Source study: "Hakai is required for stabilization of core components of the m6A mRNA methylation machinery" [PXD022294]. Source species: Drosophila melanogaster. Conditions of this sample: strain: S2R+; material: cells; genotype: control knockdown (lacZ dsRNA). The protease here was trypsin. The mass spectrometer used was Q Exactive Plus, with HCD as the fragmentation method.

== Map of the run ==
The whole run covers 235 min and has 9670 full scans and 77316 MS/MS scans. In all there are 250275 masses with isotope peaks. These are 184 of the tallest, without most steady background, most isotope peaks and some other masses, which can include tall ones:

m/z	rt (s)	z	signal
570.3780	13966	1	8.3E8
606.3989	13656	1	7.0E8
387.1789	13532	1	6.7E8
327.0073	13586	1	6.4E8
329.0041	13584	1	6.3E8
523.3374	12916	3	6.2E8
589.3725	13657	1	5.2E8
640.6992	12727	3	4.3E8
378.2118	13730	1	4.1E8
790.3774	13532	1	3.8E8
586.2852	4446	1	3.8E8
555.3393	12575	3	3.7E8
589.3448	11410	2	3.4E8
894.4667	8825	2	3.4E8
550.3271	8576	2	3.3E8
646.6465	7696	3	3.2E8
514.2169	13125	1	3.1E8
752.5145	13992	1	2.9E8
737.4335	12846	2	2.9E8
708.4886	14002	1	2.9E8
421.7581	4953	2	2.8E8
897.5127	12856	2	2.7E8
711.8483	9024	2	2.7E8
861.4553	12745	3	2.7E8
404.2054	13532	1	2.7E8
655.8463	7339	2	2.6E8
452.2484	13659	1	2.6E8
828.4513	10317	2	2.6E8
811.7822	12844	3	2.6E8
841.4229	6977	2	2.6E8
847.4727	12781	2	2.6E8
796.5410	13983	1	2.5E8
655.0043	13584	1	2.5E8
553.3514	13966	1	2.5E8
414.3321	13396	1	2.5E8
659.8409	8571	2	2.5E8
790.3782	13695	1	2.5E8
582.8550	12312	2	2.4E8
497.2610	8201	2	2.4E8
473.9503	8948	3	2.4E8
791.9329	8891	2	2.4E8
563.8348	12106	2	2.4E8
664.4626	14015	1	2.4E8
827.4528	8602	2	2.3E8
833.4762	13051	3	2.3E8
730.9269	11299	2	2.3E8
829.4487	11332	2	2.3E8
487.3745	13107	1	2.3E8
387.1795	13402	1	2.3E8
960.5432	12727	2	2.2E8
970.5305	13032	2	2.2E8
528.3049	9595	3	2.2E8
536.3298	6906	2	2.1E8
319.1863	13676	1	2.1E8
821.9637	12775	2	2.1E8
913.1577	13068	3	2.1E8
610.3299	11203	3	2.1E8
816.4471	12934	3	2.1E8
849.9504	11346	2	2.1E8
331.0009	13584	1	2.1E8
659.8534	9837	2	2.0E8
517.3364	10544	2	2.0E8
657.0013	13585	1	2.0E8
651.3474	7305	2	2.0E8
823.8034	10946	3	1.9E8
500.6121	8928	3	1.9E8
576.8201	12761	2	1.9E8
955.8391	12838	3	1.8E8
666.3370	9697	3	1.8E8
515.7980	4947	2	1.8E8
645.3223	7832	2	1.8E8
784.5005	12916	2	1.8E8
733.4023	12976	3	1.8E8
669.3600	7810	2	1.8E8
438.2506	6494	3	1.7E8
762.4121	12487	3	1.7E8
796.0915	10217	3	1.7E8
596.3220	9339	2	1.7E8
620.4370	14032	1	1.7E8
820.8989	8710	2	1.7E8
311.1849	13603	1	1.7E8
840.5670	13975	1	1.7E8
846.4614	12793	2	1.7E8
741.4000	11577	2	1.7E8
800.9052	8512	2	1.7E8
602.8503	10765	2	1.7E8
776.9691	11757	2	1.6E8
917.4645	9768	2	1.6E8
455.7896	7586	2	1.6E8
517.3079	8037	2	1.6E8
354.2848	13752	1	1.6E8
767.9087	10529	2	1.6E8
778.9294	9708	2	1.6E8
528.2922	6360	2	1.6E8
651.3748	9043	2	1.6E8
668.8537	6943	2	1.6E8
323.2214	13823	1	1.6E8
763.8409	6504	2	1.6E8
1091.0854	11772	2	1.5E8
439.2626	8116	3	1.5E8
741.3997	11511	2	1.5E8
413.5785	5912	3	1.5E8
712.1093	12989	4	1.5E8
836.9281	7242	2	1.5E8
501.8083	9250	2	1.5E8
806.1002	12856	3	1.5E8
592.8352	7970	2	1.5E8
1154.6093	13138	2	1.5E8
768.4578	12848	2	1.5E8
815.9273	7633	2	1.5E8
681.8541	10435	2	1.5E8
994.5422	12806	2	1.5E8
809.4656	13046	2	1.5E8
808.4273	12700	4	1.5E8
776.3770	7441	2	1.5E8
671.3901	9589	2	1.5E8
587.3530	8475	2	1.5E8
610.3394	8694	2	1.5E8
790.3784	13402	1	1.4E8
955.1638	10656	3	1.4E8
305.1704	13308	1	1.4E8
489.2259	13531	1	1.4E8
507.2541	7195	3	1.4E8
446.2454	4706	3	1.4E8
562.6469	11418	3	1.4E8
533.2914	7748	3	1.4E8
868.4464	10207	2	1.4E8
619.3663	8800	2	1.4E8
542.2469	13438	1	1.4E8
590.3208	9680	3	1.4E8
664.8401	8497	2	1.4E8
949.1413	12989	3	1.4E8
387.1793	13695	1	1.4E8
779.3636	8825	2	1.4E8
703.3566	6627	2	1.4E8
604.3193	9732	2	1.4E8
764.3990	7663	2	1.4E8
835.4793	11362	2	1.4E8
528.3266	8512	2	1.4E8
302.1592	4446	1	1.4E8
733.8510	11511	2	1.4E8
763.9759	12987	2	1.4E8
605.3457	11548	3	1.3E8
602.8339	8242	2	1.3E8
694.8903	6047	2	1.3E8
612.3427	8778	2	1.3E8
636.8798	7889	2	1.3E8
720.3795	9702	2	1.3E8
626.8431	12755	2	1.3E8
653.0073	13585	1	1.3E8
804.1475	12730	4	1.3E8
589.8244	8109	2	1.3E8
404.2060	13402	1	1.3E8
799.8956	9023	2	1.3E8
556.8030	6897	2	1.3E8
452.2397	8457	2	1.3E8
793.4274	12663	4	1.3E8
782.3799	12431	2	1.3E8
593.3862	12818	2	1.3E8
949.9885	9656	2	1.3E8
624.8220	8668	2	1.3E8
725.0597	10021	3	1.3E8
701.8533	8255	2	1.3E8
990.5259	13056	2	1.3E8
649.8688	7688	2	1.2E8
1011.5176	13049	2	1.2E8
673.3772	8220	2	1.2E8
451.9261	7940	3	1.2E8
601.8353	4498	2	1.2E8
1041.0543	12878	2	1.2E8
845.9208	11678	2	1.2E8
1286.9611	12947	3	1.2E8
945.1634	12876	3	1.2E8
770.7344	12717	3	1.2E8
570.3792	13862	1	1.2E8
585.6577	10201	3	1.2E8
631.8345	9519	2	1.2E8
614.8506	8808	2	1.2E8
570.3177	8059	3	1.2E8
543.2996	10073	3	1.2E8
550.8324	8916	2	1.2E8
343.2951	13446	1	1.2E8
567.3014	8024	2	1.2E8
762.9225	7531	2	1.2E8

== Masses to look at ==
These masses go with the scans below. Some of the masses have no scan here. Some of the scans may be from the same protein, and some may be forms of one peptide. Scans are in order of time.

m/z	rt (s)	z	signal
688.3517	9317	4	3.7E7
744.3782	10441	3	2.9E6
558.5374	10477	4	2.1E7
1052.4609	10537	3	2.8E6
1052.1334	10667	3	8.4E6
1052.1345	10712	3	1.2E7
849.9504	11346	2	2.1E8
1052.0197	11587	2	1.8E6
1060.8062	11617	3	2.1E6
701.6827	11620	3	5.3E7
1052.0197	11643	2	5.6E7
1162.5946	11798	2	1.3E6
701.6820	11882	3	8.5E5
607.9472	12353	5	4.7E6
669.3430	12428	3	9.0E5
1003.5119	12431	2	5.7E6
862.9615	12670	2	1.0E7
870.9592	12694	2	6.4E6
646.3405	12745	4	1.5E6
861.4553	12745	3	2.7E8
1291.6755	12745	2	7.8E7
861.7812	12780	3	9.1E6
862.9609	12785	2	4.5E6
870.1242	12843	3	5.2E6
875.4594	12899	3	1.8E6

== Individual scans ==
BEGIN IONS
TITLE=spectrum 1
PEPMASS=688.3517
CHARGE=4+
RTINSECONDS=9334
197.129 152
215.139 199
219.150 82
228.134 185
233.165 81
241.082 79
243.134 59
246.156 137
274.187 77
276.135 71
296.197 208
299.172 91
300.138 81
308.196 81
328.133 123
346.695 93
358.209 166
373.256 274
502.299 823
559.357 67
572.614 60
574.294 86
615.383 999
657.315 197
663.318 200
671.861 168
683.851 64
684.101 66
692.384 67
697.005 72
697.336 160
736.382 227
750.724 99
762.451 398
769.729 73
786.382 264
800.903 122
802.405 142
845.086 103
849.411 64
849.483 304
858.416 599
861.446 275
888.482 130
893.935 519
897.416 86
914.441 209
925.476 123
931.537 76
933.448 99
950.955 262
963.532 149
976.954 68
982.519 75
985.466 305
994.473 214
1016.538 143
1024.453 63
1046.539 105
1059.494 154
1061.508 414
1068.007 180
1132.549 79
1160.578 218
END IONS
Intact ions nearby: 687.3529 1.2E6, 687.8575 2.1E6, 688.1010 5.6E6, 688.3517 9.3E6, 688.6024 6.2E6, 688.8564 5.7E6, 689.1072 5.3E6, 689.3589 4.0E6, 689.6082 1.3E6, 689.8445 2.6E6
Possible identities:
  KAHNGALPRPWNEEDANSFLEVVR with an M+1 precursor, probability 99%
Source protein: E1 ubiquitin-activating enzyme (Uba1, Q8T0L3)
Ion assignments: 215.14: internal LE-28; 243.13: internal LE; 274.19: y2; 308.20: y5(2+); 346.70: b7(2+); 373.26: y3; 502.30: y4; 572.61: b15(3+); 615.38: y5; 663.32: b18(3+); 671.86: b12(2+); 683.85: parent-17(4+); 684.10: parent-17(4+) iso1; 692.38: b7; 736.38: b13(2+); 762.45: y6; 800.90: b14(2+); 849.41: b15-18(2+); 849.48: y7; 858.42: b15(2+); 893.94: b16(2+); 950.96: b17(2+); 963.53: y8; 985.47: b18-18(2+); 994.47: b18(2+); 1059.49: b19-17(2+); 1068.01: b19(2+)

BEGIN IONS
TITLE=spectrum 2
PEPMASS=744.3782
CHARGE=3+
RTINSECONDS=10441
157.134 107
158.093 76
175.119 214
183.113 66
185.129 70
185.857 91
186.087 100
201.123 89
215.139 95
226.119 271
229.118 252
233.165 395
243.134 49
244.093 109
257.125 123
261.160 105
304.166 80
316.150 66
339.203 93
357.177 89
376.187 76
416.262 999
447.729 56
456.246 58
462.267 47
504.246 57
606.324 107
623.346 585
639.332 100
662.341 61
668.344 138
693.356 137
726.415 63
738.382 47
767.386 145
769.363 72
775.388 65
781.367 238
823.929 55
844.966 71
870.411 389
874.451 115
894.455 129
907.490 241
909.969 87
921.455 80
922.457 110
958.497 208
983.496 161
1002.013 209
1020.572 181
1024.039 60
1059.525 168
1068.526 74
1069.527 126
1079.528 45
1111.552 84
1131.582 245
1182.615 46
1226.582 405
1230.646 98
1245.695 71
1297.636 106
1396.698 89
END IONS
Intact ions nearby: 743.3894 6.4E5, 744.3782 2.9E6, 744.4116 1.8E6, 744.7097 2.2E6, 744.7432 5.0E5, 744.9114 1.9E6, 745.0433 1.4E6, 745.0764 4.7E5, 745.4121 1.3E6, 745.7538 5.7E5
Possible identities:
  LDSPATLHVAFNALSC[Nethylmaleimide]YRK, probability 99%
Source protein: E1 ubiquitin-activating enzyme (Uba1, Q8T0L3)
Ion assignments: 201.12: a2; 229.12: b2; 316.15: b3; 357.18: internal SPAT; 447.73: y6(2+); 639.33: y16(3+); 668.34: y17(3+); 738.38: parent-18(3+); 767.39: y12(2+); 781.37: y5; 823.93: y13(2+); 874.45: y14(2+); 894.46: y6; 909.97: y15(2+); 958.50: y16(2+); 1002.01: y17(2+); 1059.53: y18(2+); 1079.53: y8; 1297.64: y10; 1396.70: y11

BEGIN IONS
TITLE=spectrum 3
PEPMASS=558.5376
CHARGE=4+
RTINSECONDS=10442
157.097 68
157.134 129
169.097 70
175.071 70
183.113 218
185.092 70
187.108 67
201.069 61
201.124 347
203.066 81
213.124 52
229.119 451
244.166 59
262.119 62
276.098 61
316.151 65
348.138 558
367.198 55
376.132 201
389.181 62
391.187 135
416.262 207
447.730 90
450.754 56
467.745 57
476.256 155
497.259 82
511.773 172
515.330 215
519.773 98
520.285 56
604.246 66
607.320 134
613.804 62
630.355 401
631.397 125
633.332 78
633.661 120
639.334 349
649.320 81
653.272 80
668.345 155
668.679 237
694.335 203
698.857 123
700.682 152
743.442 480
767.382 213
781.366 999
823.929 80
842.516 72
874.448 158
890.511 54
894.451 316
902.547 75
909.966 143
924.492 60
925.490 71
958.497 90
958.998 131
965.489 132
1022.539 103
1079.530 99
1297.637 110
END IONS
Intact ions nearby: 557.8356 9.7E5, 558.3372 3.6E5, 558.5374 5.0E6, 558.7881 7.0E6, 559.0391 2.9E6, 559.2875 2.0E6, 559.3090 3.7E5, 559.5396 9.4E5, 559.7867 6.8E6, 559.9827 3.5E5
Same neutral mass as scan 2, at another charge and at about the same time. The peaks in common include scan 2's y10, y12(2+), y13(2+), y14(2+), y15(2+), y16(2+), y16(3+) and y17(3+).
Possible identities:
  LDSPATLHVAFNALSC[Nethylmaleimide]YRK, probability 99%
Source protein: E1 ubiquitin-activating enzyme (Uba1, Q8T0L3)
Ion assignments: 157.10: internal SP-28; 169.10: internal PA; 175.07: internal DS-28; 185.09: internal SP; 201.12: a2; 203.07: internal DS; 229.12: b2; 262.12: internal FN; 316.15: b3; 391.19: y5(2+); 447.73: y6(2+); 520.29: internal PATLH; 613.80: y9(2+); 639.33: y16(3+); 649.32: y10(2+); 668.35: y17(3+); 668.68: y17(3+) iso1; 694.34: y4; 698.86: y11(2+); 767.38: y12(2+); 781.37: y5; 823.93: y13(2+); 874.45: y14(2+); 894.45: y6; 909.97: y15(2+); 958.50: y16(2+); 959.00: y16(2+) iso1; 965.49: y7; 1079.53: y8; 1297.64: y10

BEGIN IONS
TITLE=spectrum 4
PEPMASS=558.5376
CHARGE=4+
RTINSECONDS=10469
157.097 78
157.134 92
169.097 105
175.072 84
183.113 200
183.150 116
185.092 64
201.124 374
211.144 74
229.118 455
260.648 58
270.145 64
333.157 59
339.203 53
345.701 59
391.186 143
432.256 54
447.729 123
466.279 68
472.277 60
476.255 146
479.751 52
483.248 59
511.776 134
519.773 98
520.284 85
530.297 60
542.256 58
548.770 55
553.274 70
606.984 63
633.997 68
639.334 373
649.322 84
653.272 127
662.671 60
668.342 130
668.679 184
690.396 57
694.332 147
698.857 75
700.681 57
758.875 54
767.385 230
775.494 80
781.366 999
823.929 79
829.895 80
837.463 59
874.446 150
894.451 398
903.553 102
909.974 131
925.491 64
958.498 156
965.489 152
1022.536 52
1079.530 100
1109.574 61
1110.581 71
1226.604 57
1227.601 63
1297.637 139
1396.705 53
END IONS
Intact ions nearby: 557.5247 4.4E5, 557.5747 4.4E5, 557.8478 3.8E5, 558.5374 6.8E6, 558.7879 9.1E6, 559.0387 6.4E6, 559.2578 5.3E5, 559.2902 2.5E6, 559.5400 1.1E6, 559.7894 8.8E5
The same precursor as scan 3 and at about the same time. Shared peaks include that scan's y11(2+), y12(2+), y13(2+), y14(2+), y15(2+), y16(2+), y16(3+) and y17(3+).
Possible identities:
  LDSPATLHVAFNALSC[Nethylmaleimide]YRK, probability 99%
Source protein: E1 ubiquitin-activating enzyme (Uba1, Q8T0L3)
Ion assignments: 157.10: internal SP-28; 169.10: internal PA; 185.09: internal SP; 201.12: a2; 229.12: b2; 270.15: internal PAT; 333.16: internal AFN; 391.19: y5(2+); 447.73: y6(2+); 466.28: y3; 479.75: y16(4+); 483.25: y7(2+); 520.28: internal PATLH; 606.98: y15(3+); 639.33: y16(3+); 649.32: y10(2+); 668.34: y17(3+); 668.68: y17(3+) iso1; 694.33: y4; 698.86: y11(2+); 758.88: y12-17(2+); 767.39: y12(2+); 781.37: y5; 823.93: y13(2+); 874.45: y14(2+); 894.45: y6; 909.97: y15(2+); 958.50: y16(2+); 965.49: y7; 1079.53: y8; 1226.60: y9; 1227.60: y9 iso1; 1297.64: y10; 1396.71: y11

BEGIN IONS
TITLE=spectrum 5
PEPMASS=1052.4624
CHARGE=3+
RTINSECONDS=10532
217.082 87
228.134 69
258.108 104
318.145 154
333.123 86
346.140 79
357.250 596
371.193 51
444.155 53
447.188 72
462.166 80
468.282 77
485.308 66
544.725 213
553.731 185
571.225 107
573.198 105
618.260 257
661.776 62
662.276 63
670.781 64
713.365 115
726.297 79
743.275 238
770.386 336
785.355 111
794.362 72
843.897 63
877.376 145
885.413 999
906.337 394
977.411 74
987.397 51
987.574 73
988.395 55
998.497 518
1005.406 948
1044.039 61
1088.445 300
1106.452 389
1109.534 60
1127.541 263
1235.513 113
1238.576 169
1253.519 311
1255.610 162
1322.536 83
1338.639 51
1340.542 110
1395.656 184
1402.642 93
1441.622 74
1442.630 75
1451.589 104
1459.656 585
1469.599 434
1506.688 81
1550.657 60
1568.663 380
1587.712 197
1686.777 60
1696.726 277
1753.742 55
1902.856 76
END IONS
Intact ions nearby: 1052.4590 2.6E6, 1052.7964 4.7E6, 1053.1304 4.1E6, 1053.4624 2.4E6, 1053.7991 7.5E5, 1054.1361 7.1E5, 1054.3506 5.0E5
Possible identities:
  HGFNDGDYVTFSEVQGM[Oxidation]QELN[Deamidated]GC[Nethylmaleimide]QPLK, probability 99%
Source protein: E1 ubiquitin-activating enzyme (Uba1, Q8T0L3)
Ion assignments: 217.08: internal SE; 228.13: internal VQ; 258.11: internal QE; 333.12: internal QGM[Oxidation]; 357.25: y3; 371.19: internal QEL; 462.17: internal GM[Oxidation]QE; 468.28: y4-17; 485.31: y4; 544.73: b10-18(2+); 553.73: b10(2+); 571.23: b5; 618.26: b11-18(2+); 661.78: b12-18(2+); 662.28: b12-18(2+) iso1; 670.78: b12(2+); 713.37: y5; 726.30: b13-18(2+); 743.28: b7; 770.39: y6; 785.36: y13-18(2+); 794.36: y13(2+); 843.90: y14(2+); 877.38: b16(2+); 885.41: y7; 906.34: b8; 977.41: a9; 987.40: b9-18; 988.40: b9-18 iso1; 998.50: y8; 1005.41: b9; 1088.45: b10-18; 1106.45: b10; 1109.53: y9-18; 1127.54: y9; 1235.51: b11-18; 1238.58: y10-17; 1253.52: b11; 1322.54: b12-18; 1338.64: y11-64; 1340.54: b12; 1395.66: y12-64; 1402.64: y11; 1442.63: y12-17; 1451.59: b13-18; 1459.66: y12; 1469.60: b13; 1550.66: b14-18; 1568.66: b14; 1587.71: y13; 1686.78: y14; 1696.73: b15; 1753.74: b16; 1902.86: y16

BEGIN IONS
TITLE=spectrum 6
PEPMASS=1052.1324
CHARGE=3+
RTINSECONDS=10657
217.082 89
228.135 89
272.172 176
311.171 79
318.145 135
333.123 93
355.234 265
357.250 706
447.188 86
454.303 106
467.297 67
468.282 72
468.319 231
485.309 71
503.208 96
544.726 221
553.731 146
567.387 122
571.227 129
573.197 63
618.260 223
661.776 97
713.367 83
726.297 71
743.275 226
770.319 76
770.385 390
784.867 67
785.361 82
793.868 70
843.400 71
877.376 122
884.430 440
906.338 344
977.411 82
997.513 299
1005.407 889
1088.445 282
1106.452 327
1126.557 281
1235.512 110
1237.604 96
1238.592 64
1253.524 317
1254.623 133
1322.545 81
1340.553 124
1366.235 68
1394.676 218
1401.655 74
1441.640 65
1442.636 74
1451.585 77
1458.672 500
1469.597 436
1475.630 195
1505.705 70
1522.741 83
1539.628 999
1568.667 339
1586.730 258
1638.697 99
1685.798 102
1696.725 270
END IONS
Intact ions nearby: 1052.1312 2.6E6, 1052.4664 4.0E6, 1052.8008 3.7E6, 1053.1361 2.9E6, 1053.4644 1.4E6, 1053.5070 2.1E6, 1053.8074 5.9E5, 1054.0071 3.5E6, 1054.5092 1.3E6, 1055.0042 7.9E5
Compared with scan 5, this peptide measures about 0.99 Da lighter. Shared peaks include that scan's b13, b14, b15, b16(2+), y3, y4, y5 and y6. Shifted by that mass: that scan's y7 to 884.43, y8 to 997.51, y9 to 1126.56, y11 to 1401.66, y12 to 1458.67.
Possible identities:
  HGFNDGDYVTFSEVQGM[Oxidation]QELNGC[Nethylmaleimide]QPLK, probability 99%
Source protein: E1 ubiquitin-activating enzyme (Uba1, Q8T0L3)
Ion assignments: 217.08: internal SE; 228.14: internal VQ; 333.12: internal QGM[Oxidation]; 357.25: y3; 467.30: y4-18; 468.28: y4-17; 485.31: y4; 503.21: b9(2+); 544.73: b10-18(2+); 553.73: b10(2+); 571.23: b5; 618.26: b11-18(2+); 661.78: b12-18(2+); 713.37: y5; 726.30: b13-18(2+); 743.28: b7; 770.39: y6; 784.87: y13-18(2+); 785.36: y13-17(2+); 793.87: y13(2+); 843.40: y14(2+); 877.38: b16(2+); 884.43: y7; 906.34: b8; 977.41: a9; 997.51: y8; 1005.41: b9; 1088.45: b10-18; 1106.45: b10; 1126.56: y9; 1235.51: b11-18; 1253.52: b11; 1254.62: y10; 1322.55: b12-18; 1340.55: b12; 1394.68: y12-64; 1401.66: y11; 1441.64: y12-17; 1442.64: y12-17 iso1; 1451.59: b13-18; 1458.67: y12; 1469.60: b13; 1522.74: y13-64; 1568.67: b14; 1586.73: y13; 1685.80: y14; 1696.73: b15

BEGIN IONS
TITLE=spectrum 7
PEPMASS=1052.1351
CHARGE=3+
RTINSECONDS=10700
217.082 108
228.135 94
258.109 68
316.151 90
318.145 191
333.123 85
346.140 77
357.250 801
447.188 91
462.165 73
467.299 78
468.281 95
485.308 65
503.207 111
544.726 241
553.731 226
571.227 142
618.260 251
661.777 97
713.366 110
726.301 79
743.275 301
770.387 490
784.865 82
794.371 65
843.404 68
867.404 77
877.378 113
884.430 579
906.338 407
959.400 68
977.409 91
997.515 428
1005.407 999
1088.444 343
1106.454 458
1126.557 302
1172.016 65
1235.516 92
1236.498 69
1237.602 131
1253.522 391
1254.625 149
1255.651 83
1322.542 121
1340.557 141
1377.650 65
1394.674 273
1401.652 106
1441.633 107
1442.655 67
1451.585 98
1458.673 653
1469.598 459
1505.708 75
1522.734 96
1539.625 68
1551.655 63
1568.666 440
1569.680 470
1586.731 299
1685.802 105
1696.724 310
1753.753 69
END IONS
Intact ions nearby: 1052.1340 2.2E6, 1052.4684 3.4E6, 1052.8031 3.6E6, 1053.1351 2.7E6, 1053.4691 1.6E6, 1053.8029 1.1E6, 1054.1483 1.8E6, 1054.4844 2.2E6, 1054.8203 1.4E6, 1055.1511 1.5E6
The same precursor as scan 6. The peaks in common include scan 6's y8, y9, y10, y11, y12, y13, y14 and y14(2+).
Possible identities:
  HGFNDGDYVTFSEVQGM[Oxidation]QELNGC[Nethylmaleimide]QPLK, probability 99%
Source protein: E1 ubiquitin-activating enzyme (Uba1, Q8T0L3)
Ion assignments: 217.08: internal SE; 228.14: internal VQ; 258.11: internal QE; 316.15: internal SEV; 333.12: internal QGM[Oxidation]; 357.25: y3; 462.17: internal GM[Oxidation]QE; 467.30: y4-18; 468.28: y4-17; 485.31: y4; 503.21: b9(2+); 544.73: b10-18(2+); 553.73: b10(2+); 571.23: b5; 618.26: b11-18(2+); 661.78: b12-18(2+); 713.37: y5; 726.30: b13-18(2+); 743.28: b7; 770.39: y6; 784.87: y13-18(2+); 843.40: y14(2+); 867.40: y7-17; 877.38: b16(2+); 884.43: y7; 906.34: b8; 977.41: a9; 997.52: y8; 1005.41: b9; 1088.44: b10-18; 1106.45: b10; 1126.56: y9; 1235.52: b11-18; 1236.50: b11-17; 1253.52: b11; 1254.63: y10; 1322.54: b12-18; 1340.56: b12; 1394.67: y12-64; 1401.65: y11; 1451.59: b13-18; 1458.67: y12; 1469.60: b13; 1522.73: y13-64; 1568.67: b14; 1569.68: b14 iso1; 1586.73: y13; 1685.80: y14; 1696.72: b15; 1753.75: b16

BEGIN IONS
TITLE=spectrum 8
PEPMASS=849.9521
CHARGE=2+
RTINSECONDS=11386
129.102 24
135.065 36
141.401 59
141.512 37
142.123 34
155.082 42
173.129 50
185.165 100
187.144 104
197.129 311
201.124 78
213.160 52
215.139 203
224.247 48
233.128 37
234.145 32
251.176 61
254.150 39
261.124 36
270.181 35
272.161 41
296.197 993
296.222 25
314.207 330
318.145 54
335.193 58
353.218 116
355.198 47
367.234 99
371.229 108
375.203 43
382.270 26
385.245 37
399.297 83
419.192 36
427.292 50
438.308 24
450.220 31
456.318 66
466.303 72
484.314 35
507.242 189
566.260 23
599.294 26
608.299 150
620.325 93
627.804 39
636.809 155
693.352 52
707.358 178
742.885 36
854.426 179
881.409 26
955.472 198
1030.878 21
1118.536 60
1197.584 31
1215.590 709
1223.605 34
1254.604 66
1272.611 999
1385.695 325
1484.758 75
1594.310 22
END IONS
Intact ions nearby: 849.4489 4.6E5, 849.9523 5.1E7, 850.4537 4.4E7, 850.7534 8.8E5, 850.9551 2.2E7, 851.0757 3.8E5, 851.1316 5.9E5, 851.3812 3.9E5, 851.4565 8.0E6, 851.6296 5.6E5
Possible identities:
  ITVLGPYTFSIGDTSK, probability 99%
Source protein: E1 ubiquitin-activating enzyme (Uba1, Q8T0L3)
Ion assignments: 129.10: y1-18; 155.08: internal GP; 173.13: internal TV-28; 185.17: internal VL-28; 187.14: a2; 197.13: b2-18; 201.12: internal TV; 213.16: internal VL; 215.14: b2; 233.13: internal PY-28; 234.15: y2; 261.12: internal PY; 270.18: internal VLG; 296.20: b3-18; 314.21: b3; 318.15: internal GPY; 335.19: y3; 367.23: internal VLGP; 371.23: internal TVLG; 399.30: a4; 419.19: internal GPYT; 427.29: b4; 450.22: y4; 456.32: a5; 466.30: b5-18; 484.31: b5; 507.24: y5; 599.29: y11-18(2+); 608.30: y11(2+); 620.33: y6; 627.80: y12-18(2+); 636.81: y12(2+); 693.35: y13(2+); 707.36: y7; 742.89: y14(2+); 854.43: y8; 955.47: y9; 1118.54: y10; 1197.58: y11-18; 1215.59: y11; 1254.60: y12-18; 1272.61: y12; 1385.70: y13; 1484.76: y14

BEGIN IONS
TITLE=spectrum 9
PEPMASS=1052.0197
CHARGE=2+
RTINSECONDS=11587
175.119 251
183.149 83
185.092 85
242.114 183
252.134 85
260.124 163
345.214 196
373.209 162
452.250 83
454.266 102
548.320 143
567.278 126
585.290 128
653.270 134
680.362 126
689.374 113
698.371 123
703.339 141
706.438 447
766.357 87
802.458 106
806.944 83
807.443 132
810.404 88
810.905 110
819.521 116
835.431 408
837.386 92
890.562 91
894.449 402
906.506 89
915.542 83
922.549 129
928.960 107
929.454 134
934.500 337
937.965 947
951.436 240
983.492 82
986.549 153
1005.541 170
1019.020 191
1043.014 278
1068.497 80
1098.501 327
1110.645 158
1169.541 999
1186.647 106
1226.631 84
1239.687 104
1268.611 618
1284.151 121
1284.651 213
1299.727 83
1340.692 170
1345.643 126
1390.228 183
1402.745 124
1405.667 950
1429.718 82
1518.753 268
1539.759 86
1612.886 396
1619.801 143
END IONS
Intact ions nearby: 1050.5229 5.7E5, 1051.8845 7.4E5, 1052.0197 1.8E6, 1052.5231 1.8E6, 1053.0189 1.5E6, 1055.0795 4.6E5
Against scan 2, the neutral mass is about 128.09 Da lighter. Shifted by that mass: that scan's y5 to 653.27 (y4 here), y6 to 766.36 (y5 here), y8 to 951.44 (y7 here), y10 to 1169.54 (y9 here), y11 to 1268.61 (y10 here).
Possible identities:
  LDSPATLHVAFNALSC[Nethylmaleimide]YR, probability 99%
Source protein: E1 ubiquitin-activating enzyme (Uba1, Q8T0L3)
Ion assignments: 175.12: y1; 185.09: internal SP; 567.28: b6-18; 585.29: b6; 653.27: y4; 680.36: b7-18; 698.37: b7; 703.34: y11(2+); 766.36: y5; 810.40: y13(2+); 810.91: y13(2+) iso1; 835.43: b8; 837.39: y6; 894.45: y15(2+); 906.51: a9; 928.96: y16-18(2+); 929.45: y16-17(2+); 934.50: b9; 937.97: y16(2+); 951.44: y7; 1005.54: b10; 1043.01: parent-18(2+); 1098.50: y8; 1169.54: y9; 1268.61: y10; 1405.67: y11; 1518.75: y12; 1619.80: y13

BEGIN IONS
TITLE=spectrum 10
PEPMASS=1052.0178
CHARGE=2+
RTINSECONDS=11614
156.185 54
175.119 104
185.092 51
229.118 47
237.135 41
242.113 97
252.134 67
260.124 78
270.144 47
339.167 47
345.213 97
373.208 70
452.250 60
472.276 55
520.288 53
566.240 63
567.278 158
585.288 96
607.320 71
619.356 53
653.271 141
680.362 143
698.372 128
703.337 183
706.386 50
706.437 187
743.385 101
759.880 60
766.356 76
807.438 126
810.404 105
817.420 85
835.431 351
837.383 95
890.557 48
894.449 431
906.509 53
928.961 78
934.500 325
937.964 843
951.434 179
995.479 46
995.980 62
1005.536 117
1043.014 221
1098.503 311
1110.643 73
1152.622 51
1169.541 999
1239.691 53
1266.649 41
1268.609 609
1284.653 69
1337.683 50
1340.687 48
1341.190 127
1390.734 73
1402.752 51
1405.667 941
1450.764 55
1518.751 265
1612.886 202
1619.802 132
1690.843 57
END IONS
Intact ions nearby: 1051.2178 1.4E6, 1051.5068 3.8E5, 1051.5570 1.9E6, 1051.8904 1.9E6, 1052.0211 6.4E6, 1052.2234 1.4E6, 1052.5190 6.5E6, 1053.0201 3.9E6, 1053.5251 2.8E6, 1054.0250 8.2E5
Same precursor as scan 9 and at about the same time. Shared peaks include scan 9's y10, y11, y11(2+), y12, y13, y13(2+), y15(2+) and y16(2+).
Possible identities:
  LDSPATLHVAFNALSC[Nethylmaleimide]YR, probability 99%
Source protein: E1 ubiquitin-activating enzyme (Uba1, Q8T0L3)
Ion assignments: 175.12: y1; 185.09: internal SP; 229.12: b2; 237.14: internal HV; 252.13: internal PAT-18; 270.14: internal PAT; 520.29: internal PATLH; 566.24: y3; 567.28: b6-18; 585.29: b6; 619.36: internal PATLHV; 653.27: y4; 680.36: b7-18; 698.37: b7; 703.34: y11(2+); 759.88: y12(2+); 766.36: y5; 807.44: a8; 810.40: y13(2+); 817.42: b8-18; 835.43: b8; 894.45: y15(2+); 906.51: a9; 928.96: y16-18(2+); 934.50: b9; 937.96: y16(2+); 951.43: y7; 995.48: y17(2+); 995.98: y17(2+) iso1; 1005.54: b10; 1043.01: parent-18(2+); 1098.50: y8; 1169.54: y9; 1266.65: b12; 1268.61: y10; 1337.68: b13; 1405.67: y11; 1450.76: b14; 1518.75: y12; 1619.80: y13; 1690.84: y14

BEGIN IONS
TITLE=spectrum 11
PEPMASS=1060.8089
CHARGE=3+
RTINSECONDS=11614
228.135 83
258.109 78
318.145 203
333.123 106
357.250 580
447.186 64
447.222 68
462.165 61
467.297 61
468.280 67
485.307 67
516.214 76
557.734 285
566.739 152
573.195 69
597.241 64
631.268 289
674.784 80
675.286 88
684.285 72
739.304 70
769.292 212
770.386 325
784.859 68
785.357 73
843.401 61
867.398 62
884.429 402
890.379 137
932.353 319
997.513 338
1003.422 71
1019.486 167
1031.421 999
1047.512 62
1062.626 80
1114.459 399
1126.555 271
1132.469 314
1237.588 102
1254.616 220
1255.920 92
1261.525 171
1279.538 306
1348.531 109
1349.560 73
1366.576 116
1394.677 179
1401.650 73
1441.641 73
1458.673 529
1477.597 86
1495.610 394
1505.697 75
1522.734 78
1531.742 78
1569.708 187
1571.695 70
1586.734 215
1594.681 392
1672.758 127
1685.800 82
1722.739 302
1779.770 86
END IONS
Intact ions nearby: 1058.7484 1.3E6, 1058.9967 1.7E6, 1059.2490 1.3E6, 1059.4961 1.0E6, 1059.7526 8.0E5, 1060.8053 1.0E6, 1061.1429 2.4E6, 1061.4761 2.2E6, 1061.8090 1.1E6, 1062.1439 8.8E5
Possible identities: unassigned

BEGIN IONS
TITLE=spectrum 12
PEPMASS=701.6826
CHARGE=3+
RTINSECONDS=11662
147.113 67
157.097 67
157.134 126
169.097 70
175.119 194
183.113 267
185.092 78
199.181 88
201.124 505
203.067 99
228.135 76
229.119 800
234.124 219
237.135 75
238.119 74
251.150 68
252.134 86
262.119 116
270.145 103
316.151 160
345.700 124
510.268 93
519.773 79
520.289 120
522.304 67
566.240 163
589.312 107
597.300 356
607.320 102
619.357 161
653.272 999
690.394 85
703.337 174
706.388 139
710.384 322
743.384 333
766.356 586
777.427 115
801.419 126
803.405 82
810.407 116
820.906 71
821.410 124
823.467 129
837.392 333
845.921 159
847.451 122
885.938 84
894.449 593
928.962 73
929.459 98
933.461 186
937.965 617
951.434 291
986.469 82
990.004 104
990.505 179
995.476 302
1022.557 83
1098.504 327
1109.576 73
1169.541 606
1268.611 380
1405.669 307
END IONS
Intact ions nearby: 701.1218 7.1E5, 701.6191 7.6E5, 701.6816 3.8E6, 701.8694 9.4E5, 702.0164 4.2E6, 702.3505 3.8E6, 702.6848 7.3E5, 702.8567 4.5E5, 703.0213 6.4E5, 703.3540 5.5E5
Same neutral mass as scan 9, in a different charge state. Shared peaks include that scan's y8, y9, y10, y11, y11(2+), y13(2+), y15(2+) and y16(2+).
Possible identities:
  LDSPATLHVAFNALSC[Nethylmaleimide]YR, probability 99%
Source protein: E1 ubiquitin-activating enzyme (Uba1, Q8T0L3)
Ion assignments: 157.10: internal SP-28; 169.10: internal PA; 175.12: y1; 185.09: internal SP; 201.12: a2; 203.07: internal DS; 229.12: b2; 234.12: internal FN-28; 237.14: internal HV; 251.15: internal LH; 252.13: internal PAT-18; 262.12: internal FN; 270.15: internal PAT; 316.15: b3; 520.29: internal PATLH; 566.24: y3; 619.36: internal PATLHV; 653.27: y4; 703.34: y11(2+); 766.36: y5; 810.41: y13(2+); 837.39: y6; 845.92: y14(2+); 885.94: y15-17(2+); 894.45: y15(2+); 928.96: y16-18(2+); 929.46: y16-17(2+); 937.97: y16(2+); 951.43: y7; 986.47: y17-18(2+); 995.48: y17(2+); 1098.50: y8; 1169.54: y9; 1268.61: y10; 1405.67: y11

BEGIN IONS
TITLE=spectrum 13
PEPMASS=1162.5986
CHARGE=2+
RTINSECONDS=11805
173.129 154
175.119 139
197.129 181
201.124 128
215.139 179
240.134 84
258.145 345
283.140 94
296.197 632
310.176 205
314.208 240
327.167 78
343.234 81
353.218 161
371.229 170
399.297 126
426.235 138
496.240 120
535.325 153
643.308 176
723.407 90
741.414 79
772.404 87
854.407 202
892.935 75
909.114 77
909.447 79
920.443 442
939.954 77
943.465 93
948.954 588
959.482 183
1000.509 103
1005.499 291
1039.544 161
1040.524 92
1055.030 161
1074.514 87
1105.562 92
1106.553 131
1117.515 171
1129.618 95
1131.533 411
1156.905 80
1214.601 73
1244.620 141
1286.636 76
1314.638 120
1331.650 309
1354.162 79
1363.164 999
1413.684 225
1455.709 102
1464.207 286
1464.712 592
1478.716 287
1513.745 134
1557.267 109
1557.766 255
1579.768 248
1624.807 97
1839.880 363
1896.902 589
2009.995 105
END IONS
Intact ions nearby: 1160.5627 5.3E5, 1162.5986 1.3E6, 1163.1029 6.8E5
Possible identities:
  ITVLGPYTFSIGDTSKFGEYK with an M+1 precursor, probability 99%
Source protein: E1 ubiquitin-activating enzyme (Uba1, Q8T0L3)
Ion assignments: 173.13: internal TV-28; 197.13: b2-18; 201.12: internal TV; 215.14: b2; 240.13: internal SIG-18; 258.15: internal SIG; 296.20: b3-18; 310.18: y2; 314.21: b3; 371.23: internal TVLG; 496.24: y4; 643.31: y5; 920.44: y16(2+); 939.95: y17-18(2+); 948.95: y17(2+); 959.48: y8; 1005.50: y18(2+); 1055.03: y19(2+); 1074.51: y9; 1105.56: y20(2+); 1131.53: y10; 1244.62: y11; 1331.65: y12; 1478.72: y13; 1579.77: y14; 1839.88: y16; 1896.90: y17; 2010.00: y18

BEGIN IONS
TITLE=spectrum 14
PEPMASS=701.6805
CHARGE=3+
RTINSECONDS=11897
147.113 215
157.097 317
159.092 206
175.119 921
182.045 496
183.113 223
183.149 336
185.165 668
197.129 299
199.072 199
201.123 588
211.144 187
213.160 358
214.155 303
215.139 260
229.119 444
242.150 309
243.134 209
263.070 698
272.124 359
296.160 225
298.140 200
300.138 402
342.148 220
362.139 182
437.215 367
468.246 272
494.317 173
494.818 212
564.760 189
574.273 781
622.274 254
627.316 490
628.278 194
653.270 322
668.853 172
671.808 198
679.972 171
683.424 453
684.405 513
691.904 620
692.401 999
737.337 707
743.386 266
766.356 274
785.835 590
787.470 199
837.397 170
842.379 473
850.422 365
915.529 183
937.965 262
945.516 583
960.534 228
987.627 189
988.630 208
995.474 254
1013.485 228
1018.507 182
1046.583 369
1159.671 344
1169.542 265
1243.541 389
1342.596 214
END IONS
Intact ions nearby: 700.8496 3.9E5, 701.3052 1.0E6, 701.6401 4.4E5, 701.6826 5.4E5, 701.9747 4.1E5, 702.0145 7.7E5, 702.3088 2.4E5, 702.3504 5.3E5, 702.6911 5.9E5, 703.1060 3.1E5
The same neutral mass as scan 10, at another charge, but 5 min later. The peaks in common include scan 10's b2, y1, y4, y5, y9, y16(2+) and y17(2+).
Possible identities:
  LDSPATLHVAFNALSC[Nethylmaleimide]YR, probability 90%
Source protein: E1 ubiquitin-activating enzyme (Uba1, Q8T0L3)
Ion assignments: 175.12: y1; 201.12: a2; 229.12: b2; 298.14: b3-18; 653.27: y4; 766.36: y5; 837.40: y6; 937.97: y16(2+); 995.47: y17(2+); 1169.54: y9

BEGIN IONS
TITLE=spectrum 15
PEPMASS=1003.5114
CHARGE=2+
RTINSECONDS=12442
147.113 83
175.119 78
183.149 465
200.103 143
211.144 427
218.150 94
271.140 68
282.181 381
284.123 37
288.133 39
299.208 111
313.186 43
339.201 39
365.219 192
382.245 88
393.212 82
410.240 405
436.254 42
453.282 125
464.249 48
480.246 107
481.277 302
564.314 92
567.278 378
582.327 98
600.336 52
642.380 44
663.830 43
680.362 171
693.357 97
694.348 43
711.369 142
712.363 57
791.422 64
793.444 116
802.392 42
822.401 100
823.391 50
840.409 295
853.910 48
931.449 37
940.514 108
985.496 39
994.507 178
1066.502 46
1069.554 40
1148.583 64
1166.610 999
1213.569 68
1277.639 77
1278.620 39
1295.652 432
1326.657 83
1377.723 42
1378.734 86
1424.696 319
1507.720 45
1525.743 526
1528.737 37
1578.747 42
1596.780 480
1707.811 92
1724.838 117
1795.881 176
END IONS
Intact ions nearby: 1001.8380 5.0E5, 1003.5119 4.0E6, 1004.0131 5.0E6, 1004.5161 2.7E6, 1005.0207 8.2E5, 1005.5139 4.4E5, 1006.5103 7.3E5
Possible identities:
  PLAQATEEPEFLISDFAK, probability 99%
Source protein: E1 ubiquitin-activating enzyme (Uba1, Q8T0L3)
Ion assignments: 147.11: y1; 183.15: a2; 200.10: internal AQ; 211.14: b2; 218.15: y2; 271.14: internal AQA; 282.18: b3; 313.19: internal LAQ; 365.22: y3; 382.25: a4; 393.21: b4-17; 410.24: b4; 453.28: a5; 464.25: b5-17; 480.25: y4; 481.28: b5; 564.31: b6-18; 567.28: y5; 582.33: b6; 600.34: internal PEFLI; 680.36: y6; 693.36: b7-18; 711.37: b7; 793.44: y7; 822.40: b8-18; 823.39: b8-17; 840.41: b8; 853.91: y15-18(2+); 940.51: y8; 994.51: parent-18(2+); 1066.50: b10; 1069.55: y9; 1166.61: y10; 1213.57: b11; 1277.64: y11-18; 1278.62: y11-17; 1295.65: y11; 1326.66: b12; 1424.70: y12; 1507.72: y13-18; 1525.74: y13; 1596.78: y14; 1707.81: y15-17; 1724.84: y15; 1795.88: y16

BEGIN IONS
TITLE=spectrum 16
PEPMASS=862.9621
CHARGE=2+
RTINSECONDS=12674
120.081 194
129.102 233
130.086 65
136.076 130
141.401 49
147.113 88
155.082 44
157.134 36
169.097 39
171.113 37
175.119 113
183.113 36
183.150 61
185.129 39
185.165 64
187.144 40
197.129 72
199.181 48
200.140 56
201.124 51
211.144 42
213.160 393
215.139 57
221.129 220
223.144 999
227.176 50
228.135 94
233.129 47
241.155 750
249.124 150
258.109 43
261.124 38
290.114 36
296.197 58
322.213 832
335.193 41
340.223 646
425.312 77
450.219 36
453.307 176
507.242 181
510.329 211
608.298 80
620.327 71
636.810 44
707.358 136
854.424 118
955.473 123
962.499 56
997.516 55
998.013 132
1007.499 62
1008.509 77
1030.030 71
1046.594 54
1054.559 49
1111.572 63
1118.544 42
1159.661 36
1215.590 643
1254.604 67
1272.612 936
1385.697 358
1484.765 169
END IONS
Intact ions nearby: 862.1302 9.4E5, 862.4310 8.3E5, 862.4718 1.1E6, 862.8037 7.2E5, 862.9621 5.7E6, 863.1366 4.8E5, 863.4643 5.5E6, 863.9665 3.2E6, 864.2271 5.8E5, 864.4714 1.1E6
Relative to scan 8, this peptide measures about 26.02 Da heavier. Recurring here: scan 8's y9, y10, y11, y11(2+), y12, y12(2+), y13 and y14. Shifted by that mass: that scan's b2 to 241.16, b3 to 340.22, b4 to 453.31, b5 to 510.33.
Possible identities:
  [Delta:H(2)C(2)]-ITVLGPYTFSIGDTSK, probability 85%
Source protein: E1 ubiquitin-activating enzyme (Uba1, Q8T0L3)
Ion assignments: 120.08: immonium F; 129.10: y1-18; 130.09: y1-17; 136.08: immonium Y; 147.11: y1; 155.08: internal GP; 171.11: internal LG; 183.11: internal TV-18; 201.12: internal TV; 213.16: a2; 221.13: internal TF-28; 223.14: b2-18; 233.13: internal PY-28; 241.16: b2; 249.12: internal TF; 261.12: internal PY; 322.21: b3-18; 335.19: y3; 340.22: b3; 425.31: a4; 450.22: y4; 453.31: b4; 507.24: y5; 510.33: b5; 608.30: y11(2+); 620.33: y6; 636.81: y12(2+); 707.36: y7; 854.42: y8; 955.47: y9; 1118.54: y10; 1215.59: y11; 1254.60: y12-18; 1272.61: y12; 1385.70: y13; 1484.77: y14

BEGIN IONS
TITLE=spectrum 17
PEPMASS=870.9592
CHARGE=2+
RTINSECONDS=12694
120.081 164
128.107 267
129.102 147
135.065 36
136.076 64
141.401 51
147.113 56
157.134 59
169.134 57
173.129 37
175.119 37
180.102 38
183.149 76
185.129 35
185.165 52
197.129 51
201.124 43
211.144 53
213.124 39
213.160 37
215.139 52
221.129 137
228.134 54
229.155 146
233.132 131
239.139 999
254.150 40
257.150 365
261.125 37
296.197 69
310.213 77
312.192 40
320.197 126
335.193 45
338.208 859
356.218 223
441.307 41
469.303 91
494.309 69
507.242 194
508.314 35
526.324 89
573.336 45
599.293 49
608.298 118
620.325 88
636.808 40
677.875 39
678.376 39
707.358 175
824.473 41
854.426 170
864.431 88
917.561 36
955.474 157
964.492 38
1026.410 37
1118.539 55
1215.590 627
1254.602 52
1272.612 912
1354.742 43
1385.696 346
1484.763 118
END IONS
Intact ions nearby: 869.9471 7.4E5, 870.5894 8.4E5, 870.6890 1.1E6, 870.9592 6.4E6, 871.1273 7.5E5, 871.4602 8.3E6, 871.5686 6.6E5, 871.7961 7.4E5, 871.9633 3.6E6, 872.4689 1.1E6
Relative to scan 8, this peptide measures about 42.01 Da heavier. The peaks in common include that scan's y9, y10, y11, y11(2+), y12, y12(2+), y13 and y14. Moved by the same mass: that scan's b2 to 257.15, b3 to 356.22, b4 to 469.30, b5 to 526.32.
Possible identities:
  [Acetyl]-ITVLGPYTFSIGDTSK, probability 65%
Source protein: E1 ubiquitin-activating enzyme (Uba1, Q8T0L3), if the peptide is right
Ion assignments: 120.08: immonium F; 128.11: a1; 129.10: y1-18; 136.08: immonium Y; 147.11: y1; 173.13: internal TV-28; 185.17: internal VL-28; 201.12: internal TV; 213.16: internal VL; 229.16: a2; 239.14: b2-18; 257.15: b2; 261.13: internal PY; 335.19: y3; 338.21: b3-18; 356.22: b3; 441.31: a4; 469.30: b4; 507.24: y5; 508.31: b5-18; 526.32: b5; 599.29: y11-18(2+); 608.30: y11(2+); 620.33: y6; 636.81: y12(2+); 707.36: y7; 854.43: y8; 955.47: y9; 1118.54: y10; 1215.59: y11; 1254.60: y12-18; 1272.61: y12; 1385.70: y13; 1484.76: y14

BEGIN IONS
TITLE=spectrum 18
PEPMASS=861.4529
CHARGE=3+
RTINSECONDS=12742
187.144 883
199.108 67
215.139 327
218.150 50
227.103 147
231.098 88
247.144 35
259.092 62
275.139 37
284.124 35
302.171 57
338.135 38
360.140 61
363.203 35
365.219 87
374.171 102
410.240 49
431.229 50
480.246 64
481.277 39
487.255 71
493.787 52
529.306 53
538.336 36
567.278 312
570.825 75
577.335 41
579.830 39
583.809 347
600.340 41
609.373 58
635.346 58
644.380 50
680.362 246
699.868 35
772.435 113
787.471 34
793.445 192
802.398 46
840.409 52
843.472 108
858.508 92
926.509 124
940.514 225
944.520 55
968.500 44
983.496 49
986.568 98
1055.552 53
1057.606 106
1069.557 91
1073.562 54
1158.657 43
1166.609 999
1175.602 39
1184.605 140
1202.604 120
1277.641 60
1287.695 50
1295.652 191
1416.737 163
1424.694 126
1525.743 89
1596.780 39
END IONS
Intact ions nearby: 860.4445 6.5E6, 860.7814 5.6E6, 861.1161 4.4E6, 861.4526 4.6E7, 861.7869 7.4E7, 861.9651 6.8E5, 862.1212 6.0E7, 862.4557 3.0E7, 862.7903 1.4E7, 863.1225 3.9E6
Relative to scan 15, this peptide measures about 576.33 Da heavier. Recurring here: scan 15's y7, y8, y9, y10, y11, y12, y13 and y14. Moved by the same mass: scan 15's b2 to 787.47 (b7 here), b3 to 858.51 (b8 here), b4 to 986.57 (b9 here), b5 to 1057.61 (b10 here), b6 to 1158.66 (b11 here).
Possible identities:
  TISFKPLAQATEEPEFLISDFAK, probability 99%
Source protein: E1 ubiquitin-activating enzyme (Uba1, Q8T0L3)
Ion assignments: 187.14: a2; 199.11: internal EP-28; 215.14: b2; 218.15: y2; 227.10: internal EP; 231.10: internal TE; 259.09: internal EE; 275.14: y5-18(2+); 302.17: b3; 360.14: internal TEE; 363.20: internal SFK; 365.22: y3; 374.17: internal PEF; 410.24: internal PLAQ; 431.23: b4-18; 480.25: y4; 481.28: internal PLAQA; 487.26: internal PEFL; 493.79: b9(2+); 529.31: b10(2+); 567.28: y5; 570.83: b11-18(2+); 577.34: b5; 579.83: b11(2+); 583.81: y10(2+); 600.34: internal PEFLI; 635.35: b12-18(2+); 680.36: y6; 699.87: b13-18(2+); 787.47: b7; 793.45: y7; 858.51: b8; 940.51: y8; 986.57: b9; 1057.61: b10; 1069.56: y9; 1158.66: b11; 1166.61: y10; 1175.60: y21-18(2+); 1184.61: y21(2+); 1277.64: y11-18; 1287.70: b12; 1295.65: y11; 1416.74: b13; 1424.69: y12; 1525.74: y13; 1596.78: y14

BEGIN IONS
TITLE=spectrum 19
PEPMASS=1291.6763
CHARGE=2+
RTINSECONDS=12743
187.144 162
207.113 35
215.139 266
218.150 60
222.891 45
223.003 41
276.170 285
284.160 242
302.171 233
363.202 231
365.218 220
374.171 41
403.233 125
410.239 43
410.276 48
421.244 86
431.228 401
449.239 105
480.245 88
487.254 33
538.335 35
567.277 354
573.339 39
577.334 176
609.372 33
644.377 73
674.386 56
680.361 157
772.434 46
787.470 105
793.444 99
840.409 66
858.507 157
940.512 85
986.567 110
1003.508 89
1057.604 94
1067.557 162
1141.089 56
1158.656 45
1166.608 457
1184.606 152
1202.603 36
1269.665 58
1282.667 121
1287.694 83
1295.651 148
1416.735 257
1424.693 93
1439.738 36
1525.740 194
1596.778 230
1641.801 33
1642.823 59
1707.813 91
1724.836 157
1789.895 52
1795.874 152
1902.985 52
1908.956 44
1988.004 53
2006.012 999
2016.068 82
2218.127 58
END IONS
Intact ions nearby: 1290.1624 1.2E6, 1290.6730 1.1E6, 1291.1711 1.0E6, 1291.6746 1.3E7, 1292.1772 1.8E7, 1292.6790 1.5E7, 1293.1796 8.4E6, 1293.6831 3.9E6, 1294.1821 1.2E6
Same neutral mass as scan 18, at another charge and at about the same time. Shared peaks include scan 18's y7, y8, y10, y11, y12, y13, y14 and y21(2+).
Possible identities:
  TISFKPLAQATEEPEFLISDFAK, probability 99%
Source protein: E1 ubiquitin-activating enzyme (Uba1, Q8T0L3)
Ion assignments: 187.14: a2; 215.14: b2; 218.15: y2; 276.17: internal FK; 284.16: b3-18; 302.17: b3; 363.20: internal SFK; 365.22: y3; 374.17: internal PEF; 410.24: internal PLAQ; 410.28: internal KPLA; 421.24: a4; 431.23: b4-18; 449.24: b4; 480.25: y4; 487.25: internal PEFL; 567.28: y5; 577.33: b5; 674.39: b6; 680.36: y6; 787.47: b7; 793.44: y7; 858.51: b8; 940.51: y8; 986.57: b9; 1003.51: y18(2+); 1057.60: b10; 1067.56: y19(2+); 1141.09: y20(2+); 1158.66: b11; 1166.61: y10; 1184.61: y21(2+); 1282.67: parent-18(2+); 1287.69: b12; 1295.65: y11; 1416.74: b13; 1424.69: y12; 1525.74: y13; 1596.78: y14; 1642.82: b15; 1707.81: y15-17; 1724.84: y15; 1789.90: b16; 1795.87: y16; 1902.99: b17; 1908.96: y17; 1988.00: y18-18; 2006.01: y18; 2016.07: b18; 2218.13: b20

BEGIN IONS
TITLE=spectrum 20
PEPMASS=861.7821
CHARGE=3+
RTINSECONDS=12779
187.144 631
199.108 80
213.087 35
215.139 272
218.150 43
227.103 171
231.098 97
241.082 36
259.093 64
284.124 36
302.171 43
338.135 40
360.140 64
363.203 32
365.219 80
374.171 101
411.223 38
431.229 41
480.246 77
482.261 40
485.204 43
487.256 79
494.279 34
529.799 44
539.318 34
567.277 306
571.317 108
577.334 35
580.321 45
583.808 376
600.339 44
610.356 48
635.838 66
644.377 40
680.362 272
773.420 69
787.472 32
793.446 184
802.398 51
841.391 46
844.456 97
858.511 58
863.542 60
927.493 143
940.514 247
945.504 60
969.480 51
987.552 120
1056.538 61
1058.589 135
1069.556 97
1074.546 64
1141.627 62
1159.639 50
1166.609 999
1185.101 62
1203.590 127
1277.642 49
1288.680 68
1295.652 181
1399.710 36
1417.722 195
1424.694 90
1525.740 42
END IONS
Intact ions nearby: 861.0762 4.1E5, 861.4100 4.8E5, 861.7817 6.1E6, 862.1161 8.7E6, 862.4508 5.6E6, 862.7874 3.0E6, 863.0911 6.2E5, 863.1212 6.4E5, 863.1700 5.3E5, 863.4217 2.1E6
Compared with scan 19, the neutral mass is about 0.99 Da heavier. Recurring here: that scan's y5, y6, y7, y8, y10, y11, y12 and y13. Shifted by that mass: that scan's b9 to 987.55, b10 to 1058.59, b11 to 1159.64, b12 to 1288.68, b13 to 1417.72.
Possible identities:
  TISFKPLAQ[Deamidated]ATEEPEFLISDFAK, probability 99%
Source protein: E1 ubiquitin-activating enzyme (Uba1, Q8T0L3)
Ion assignments: 187.14: a2; 199.11: internal EP-28; 213.09: internal TE-18; 215.14: b2; 218.15: y2; 227.10: internal EP; 231.10: internal TE; 241.08: internal EE-18; 259.09: internal EE; 302.17: b3; 360.14: internal TEE; 363.20: internal SFK; 365.22: y3; 374.17: internal PEF; 411.22: internal PLAQ[Deamidated]; 431.23: b4-18; 480.25: y4; 482.26: internal PLAQ[Deamidated]A; 487.26: internal PEFL; 494.28: b9(2+); 529.80: b10(2+); 567.28: y5; 571.32: b11-18(2+); 577.33: b5; 580.32: b11(2+); 583.81: y10(2+); 600.34: internal PEFLI; 635.84: b12-18(2+); 680.36: y6; 787.47: b7; 793.45: y7; 858.51: b8; 940.51: y8; 987.55: b9; 1058.59: b10; 1069.56: y9; 1141.63: b11-18; 1159.64: b11; 1166.61: y10; 1185.10: y21(2+); 1277.64: y11-18; 1288.68: b12; 1295.65: y11; 1399.71: b13-18; 1417.72: b13; 1424.69: y12; 1525.74: y13

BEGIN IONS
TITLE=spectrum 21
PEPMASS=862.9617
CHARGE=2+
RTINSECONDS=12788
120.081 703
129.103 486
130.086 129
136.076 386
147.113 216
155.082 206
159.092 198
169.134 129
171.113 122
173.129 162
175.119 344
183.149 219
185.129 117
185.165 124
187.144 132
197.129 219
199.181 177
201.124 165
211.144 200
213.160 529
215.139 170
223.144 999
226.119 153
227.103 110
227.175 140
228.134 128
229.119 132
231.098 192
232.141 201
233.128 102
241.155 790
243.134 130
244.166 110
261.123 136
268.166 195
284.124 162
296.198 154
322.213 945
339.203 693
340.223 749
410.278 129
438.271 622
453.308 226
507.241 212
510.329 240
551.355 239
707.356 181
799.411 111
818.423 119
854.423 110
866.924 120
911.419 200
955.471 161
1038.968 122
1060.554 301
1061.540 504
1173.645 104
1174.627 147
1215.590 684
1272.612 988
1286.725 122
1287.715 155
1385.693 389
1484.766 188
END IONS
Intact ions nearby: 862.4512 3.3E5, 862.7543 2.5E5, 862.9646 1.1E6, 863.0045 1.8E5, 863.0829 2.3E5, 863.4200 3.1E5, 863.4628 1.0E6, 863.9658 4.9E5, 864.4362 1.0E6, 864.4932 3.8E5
Same precursor as scan 16, but 2 min later. Recurring here: scan 16's y5, y7, y8, y9, y11, y12, y13 and y14.
Possible identities:
  [Delta:H(2)C(2)]-ITVLGPYTFSIGDTSK, probability 85%
Source protein: E1 ubiquitin-activating enzyme (Uba1, Q8T0L3)
Ion assignments: 120.08: immonium F; 129.10: y1-18; 130.09: y1-17; 136.08: immonium Y; 147.11: y1; 155.08: internal GP; 171.11: internal LG; 173.13: internal TV-28; 201.12: internal TV; 213.16: a2; 223.14: b2-18; 233.13: internal PY-28; 241.16: b2; 261.12: internal PY; 268.17: internal LGP; 322.21: b3-18; 340.22: b3; 453.31: b4; 507.24: y5; 510.33: b5; 707.36: y7; 854.42: y8; 955.47: y9; 1215.59: y11; 1272.61: y12; 1385.69: y13; 1484.77: y14

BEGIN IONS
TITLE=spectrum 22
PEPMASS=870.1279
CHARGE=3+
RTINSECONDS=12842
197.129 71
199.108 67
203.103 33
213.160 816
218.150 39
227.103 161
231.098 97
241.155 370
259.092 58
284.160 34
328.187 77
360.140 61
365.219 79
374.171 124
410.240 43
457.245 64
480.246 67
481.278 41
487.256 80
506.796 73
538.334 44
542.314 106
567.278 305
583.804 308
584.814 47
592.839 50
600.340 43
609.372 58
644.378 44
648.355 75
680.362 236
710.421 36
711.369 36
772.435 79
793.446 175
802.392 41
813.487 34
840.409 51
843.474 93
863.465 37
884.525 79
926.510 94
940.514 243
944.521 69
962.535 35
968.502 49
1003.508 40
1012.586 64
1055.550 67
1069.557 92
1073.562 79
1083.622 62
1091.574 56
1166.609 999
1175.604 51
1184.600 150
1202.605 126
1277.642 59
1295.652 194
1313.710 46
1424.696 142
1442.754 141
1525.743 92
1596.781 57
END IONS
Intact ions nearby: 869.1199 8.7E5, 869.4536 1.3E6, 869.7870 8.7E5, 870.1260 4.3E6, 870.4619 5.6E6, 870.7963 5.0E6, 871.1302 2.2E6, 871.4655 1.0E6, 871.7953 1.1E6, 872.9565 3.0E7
Compared with scan 19, this peptide measures about 26.02 Da heavier. Shared peaks include scan 19's y8, y10, y11, y12, y13, y14, y18(2+) and y21(2+). Moved by the same mass: that scan's b3 to 328.19, b7 to 813.49, b8 to 884.53, b9 to 1012.59, b10 to 1083.62.
Possible identities:
  [Delta:H(2)C(2)]-TISFKPLAQATEEPEFLISDFAK, probability 65%
Source protein: E1 ubiquitin-activating enzyme (Uba1, Q8T0L3), if the peptide is right
Ion assignments: 199.11: internal EP-28; 203.10: internal TE-28; 213.16: a2; 218.15: y2; 227.10: internal EP; 231.10: internal TE; 241.16: b2; 259.09: internal EE; 328.19: b3; 360.14: internal TEE; 365.22: y3; 374.17: internal PEF; 410.24: internal PLAQ; 457.25: b4-18; 480.25: y4; 481.28: internal PLAQA; 487.26: internal PEFL; 506.80: b9(2+); 542.31: b10(2+); 567.28: y5; 583.80: y10(2+); 592.84: b11(2+); 600.34: internal PEFLI; 648.36: b12-18(2+); 680.36: y6; 793.45: y7; 813.49: b7; 884.53: b8; 940.51: y8; 1003.51: y18(2+); 1012.59: b9; 1069.56: y9; 1083.62: b10; 1166.61: y10; 1175.60: y21-18(2+); 1184.60: y21(2+); 1277.64: y11-18; 1295.65: y11; 1313.71: b12; 1424.70: y12; 1442.75: b13; 1525.74: y13; 1596.78: y14

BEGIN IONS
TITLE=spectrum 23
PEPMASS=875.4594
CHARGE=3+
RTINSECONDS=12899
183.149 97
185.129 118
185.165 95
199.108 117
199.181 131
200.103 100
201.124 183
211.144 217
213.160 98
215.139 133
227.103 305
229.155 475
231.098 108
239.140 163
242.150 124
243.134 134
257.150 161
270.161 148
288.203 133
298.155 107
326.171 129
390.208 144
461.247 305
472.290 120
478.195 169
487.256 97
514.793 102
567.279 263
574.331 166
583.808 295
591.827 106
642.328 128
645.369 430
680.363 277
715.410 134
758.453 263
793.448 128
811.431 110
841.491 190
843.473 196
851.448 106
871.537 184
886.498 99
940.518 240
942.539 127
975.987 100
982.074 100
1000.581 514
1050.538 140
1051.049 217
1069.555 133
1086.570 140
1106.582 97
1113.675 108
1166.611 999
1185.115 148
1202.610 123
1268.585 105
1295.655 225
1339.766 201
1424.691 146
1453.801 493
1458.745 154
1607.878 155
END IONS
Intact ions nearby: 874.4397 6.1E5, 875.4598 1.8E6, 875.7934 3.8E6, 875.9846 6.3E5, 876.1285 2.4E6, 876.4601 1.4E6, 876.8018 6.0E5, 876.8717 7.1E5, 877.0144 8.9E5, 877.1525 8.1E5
Possible identities:
  [Acetyl]-TISFKPLAQATEEPEFLISDFAK, probability 40%
Source protein: E1 ubiquitin-activating enzyme (Uba1, Q8T0L3), if the peptide is right
Ion assignments: 201.12: y2-17; 229.16: a2; 239.14: b2-18; 257.15: b2; 326.17: b3-18; 487.26: internal PEFL; 514.79: b9(2+); 567.28: y5; 583.81: y10(2+); 591.83: b11-18(2+); 680.36: y6; 793.45: y7; 940.52: y8; 1069.56: y9; 1166.61: y10; 1295.66: y11; 1424.69: y12; 1458.75: b13

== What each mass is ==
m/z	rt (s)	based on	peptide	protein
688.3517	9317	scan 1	KAHNGALPRPWNEEDANSFLEVVR with an M+1 precursor	Uba1
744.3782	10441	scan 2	LDSPATLHVAFNALSC[Nethylmaleimide]YRK	Uba1
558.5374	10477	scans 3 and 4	LDSPATLHVAFNALSC[Nethylmaleimide]YRK	Uba1
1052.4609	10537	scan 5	HGFNDGDYVTFSEVQGM[Oxidation]QELN[Deamidated]GC[Nethylmaleimide]QPLK	Uba1
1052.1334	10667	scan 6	HGFNDGDYVTFSEVQGM[Oxidation]QELNGC[Nethylmaleimide]QPLK	Uba1
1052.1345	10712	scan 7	HGFNDGDYVTFSEVQGM[Oxidation]QELNGC[Nethylmaleimide]QPLK	Uba1
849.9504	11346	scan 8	ITVLGPYTFSIGDTSK	Uba1
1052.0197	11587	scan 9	LDSPATLHVAFNALSC[Nethylmaleimide]YR	Uba1
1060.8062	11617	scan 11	unknown	-
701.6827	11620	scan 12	LDSPATLHVAFNALSC[Nethylmaleimide]YR	Uba1
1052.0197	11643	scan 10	LDSPATLHVAFNALSC[Nethylmaleimide]YR	Uba1
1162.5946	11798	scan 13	ITVLGPYTFSIGDTSKFGEYK with an M+1 precursor	Uba1
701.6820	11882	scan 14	LDSPATLHVAFNALSC[Nethylmaleimide]YR	Uba1
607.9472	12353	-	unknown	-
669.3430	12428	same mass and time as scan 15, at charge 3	PLAQATEEPEFLISDFAK	Uba1
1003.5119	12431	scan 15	PLAQATEEPEFLISDFAK	Uba1
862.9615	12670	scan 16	[Delta:H(2)C(2)]-ITVLGPYTFSIGDTSK	Uba1
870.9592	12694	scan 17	[Acetyl]-ITVLGPYTFSIGDTSK (uncertain)	Uba1, if the peptide is right
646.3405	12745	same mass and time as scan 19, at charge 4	TISFKPLAQATEEPEFLISDFAK	Uba1
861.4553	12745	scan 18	TISFKPLAQATEEPEFLISDFAK	Uba1
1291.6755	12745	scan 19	TISFKPLAQATEEPEFLISDFAK	Uba1
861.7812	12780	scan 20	TISFKPLAQ[Deamidated]ATEEPEFLISDFAK	Uba1
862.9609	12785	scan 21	[Delta:H(2)C(2)]-ITVLGPYTFSIGDTSK	Uba1
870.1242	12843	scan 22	[Delta:H(2)C(2)]-TISFKPLAQATEEPEFLISDFAK (uncertain)	Uba1, if the peptide is right
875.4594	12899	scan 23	[Acetyl]-TISFKPLAQATEEPEFLISDFAK (only a guess)	Uba1, if the peptide is right

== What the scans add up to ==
- Scans 1, 2, 3, 4, 5, 6, 7, 8, 9, 10, 12, 13, 14, 15, 16, 18, 19, 20 and 21: 8 peptides of E1 ubiquitin-activating enzyme (Uba1, Q8T0L3). These scans cover residues 385-432 and 445-509 of its 1191 residues. Scans 17, 22 and 23 may belong here too.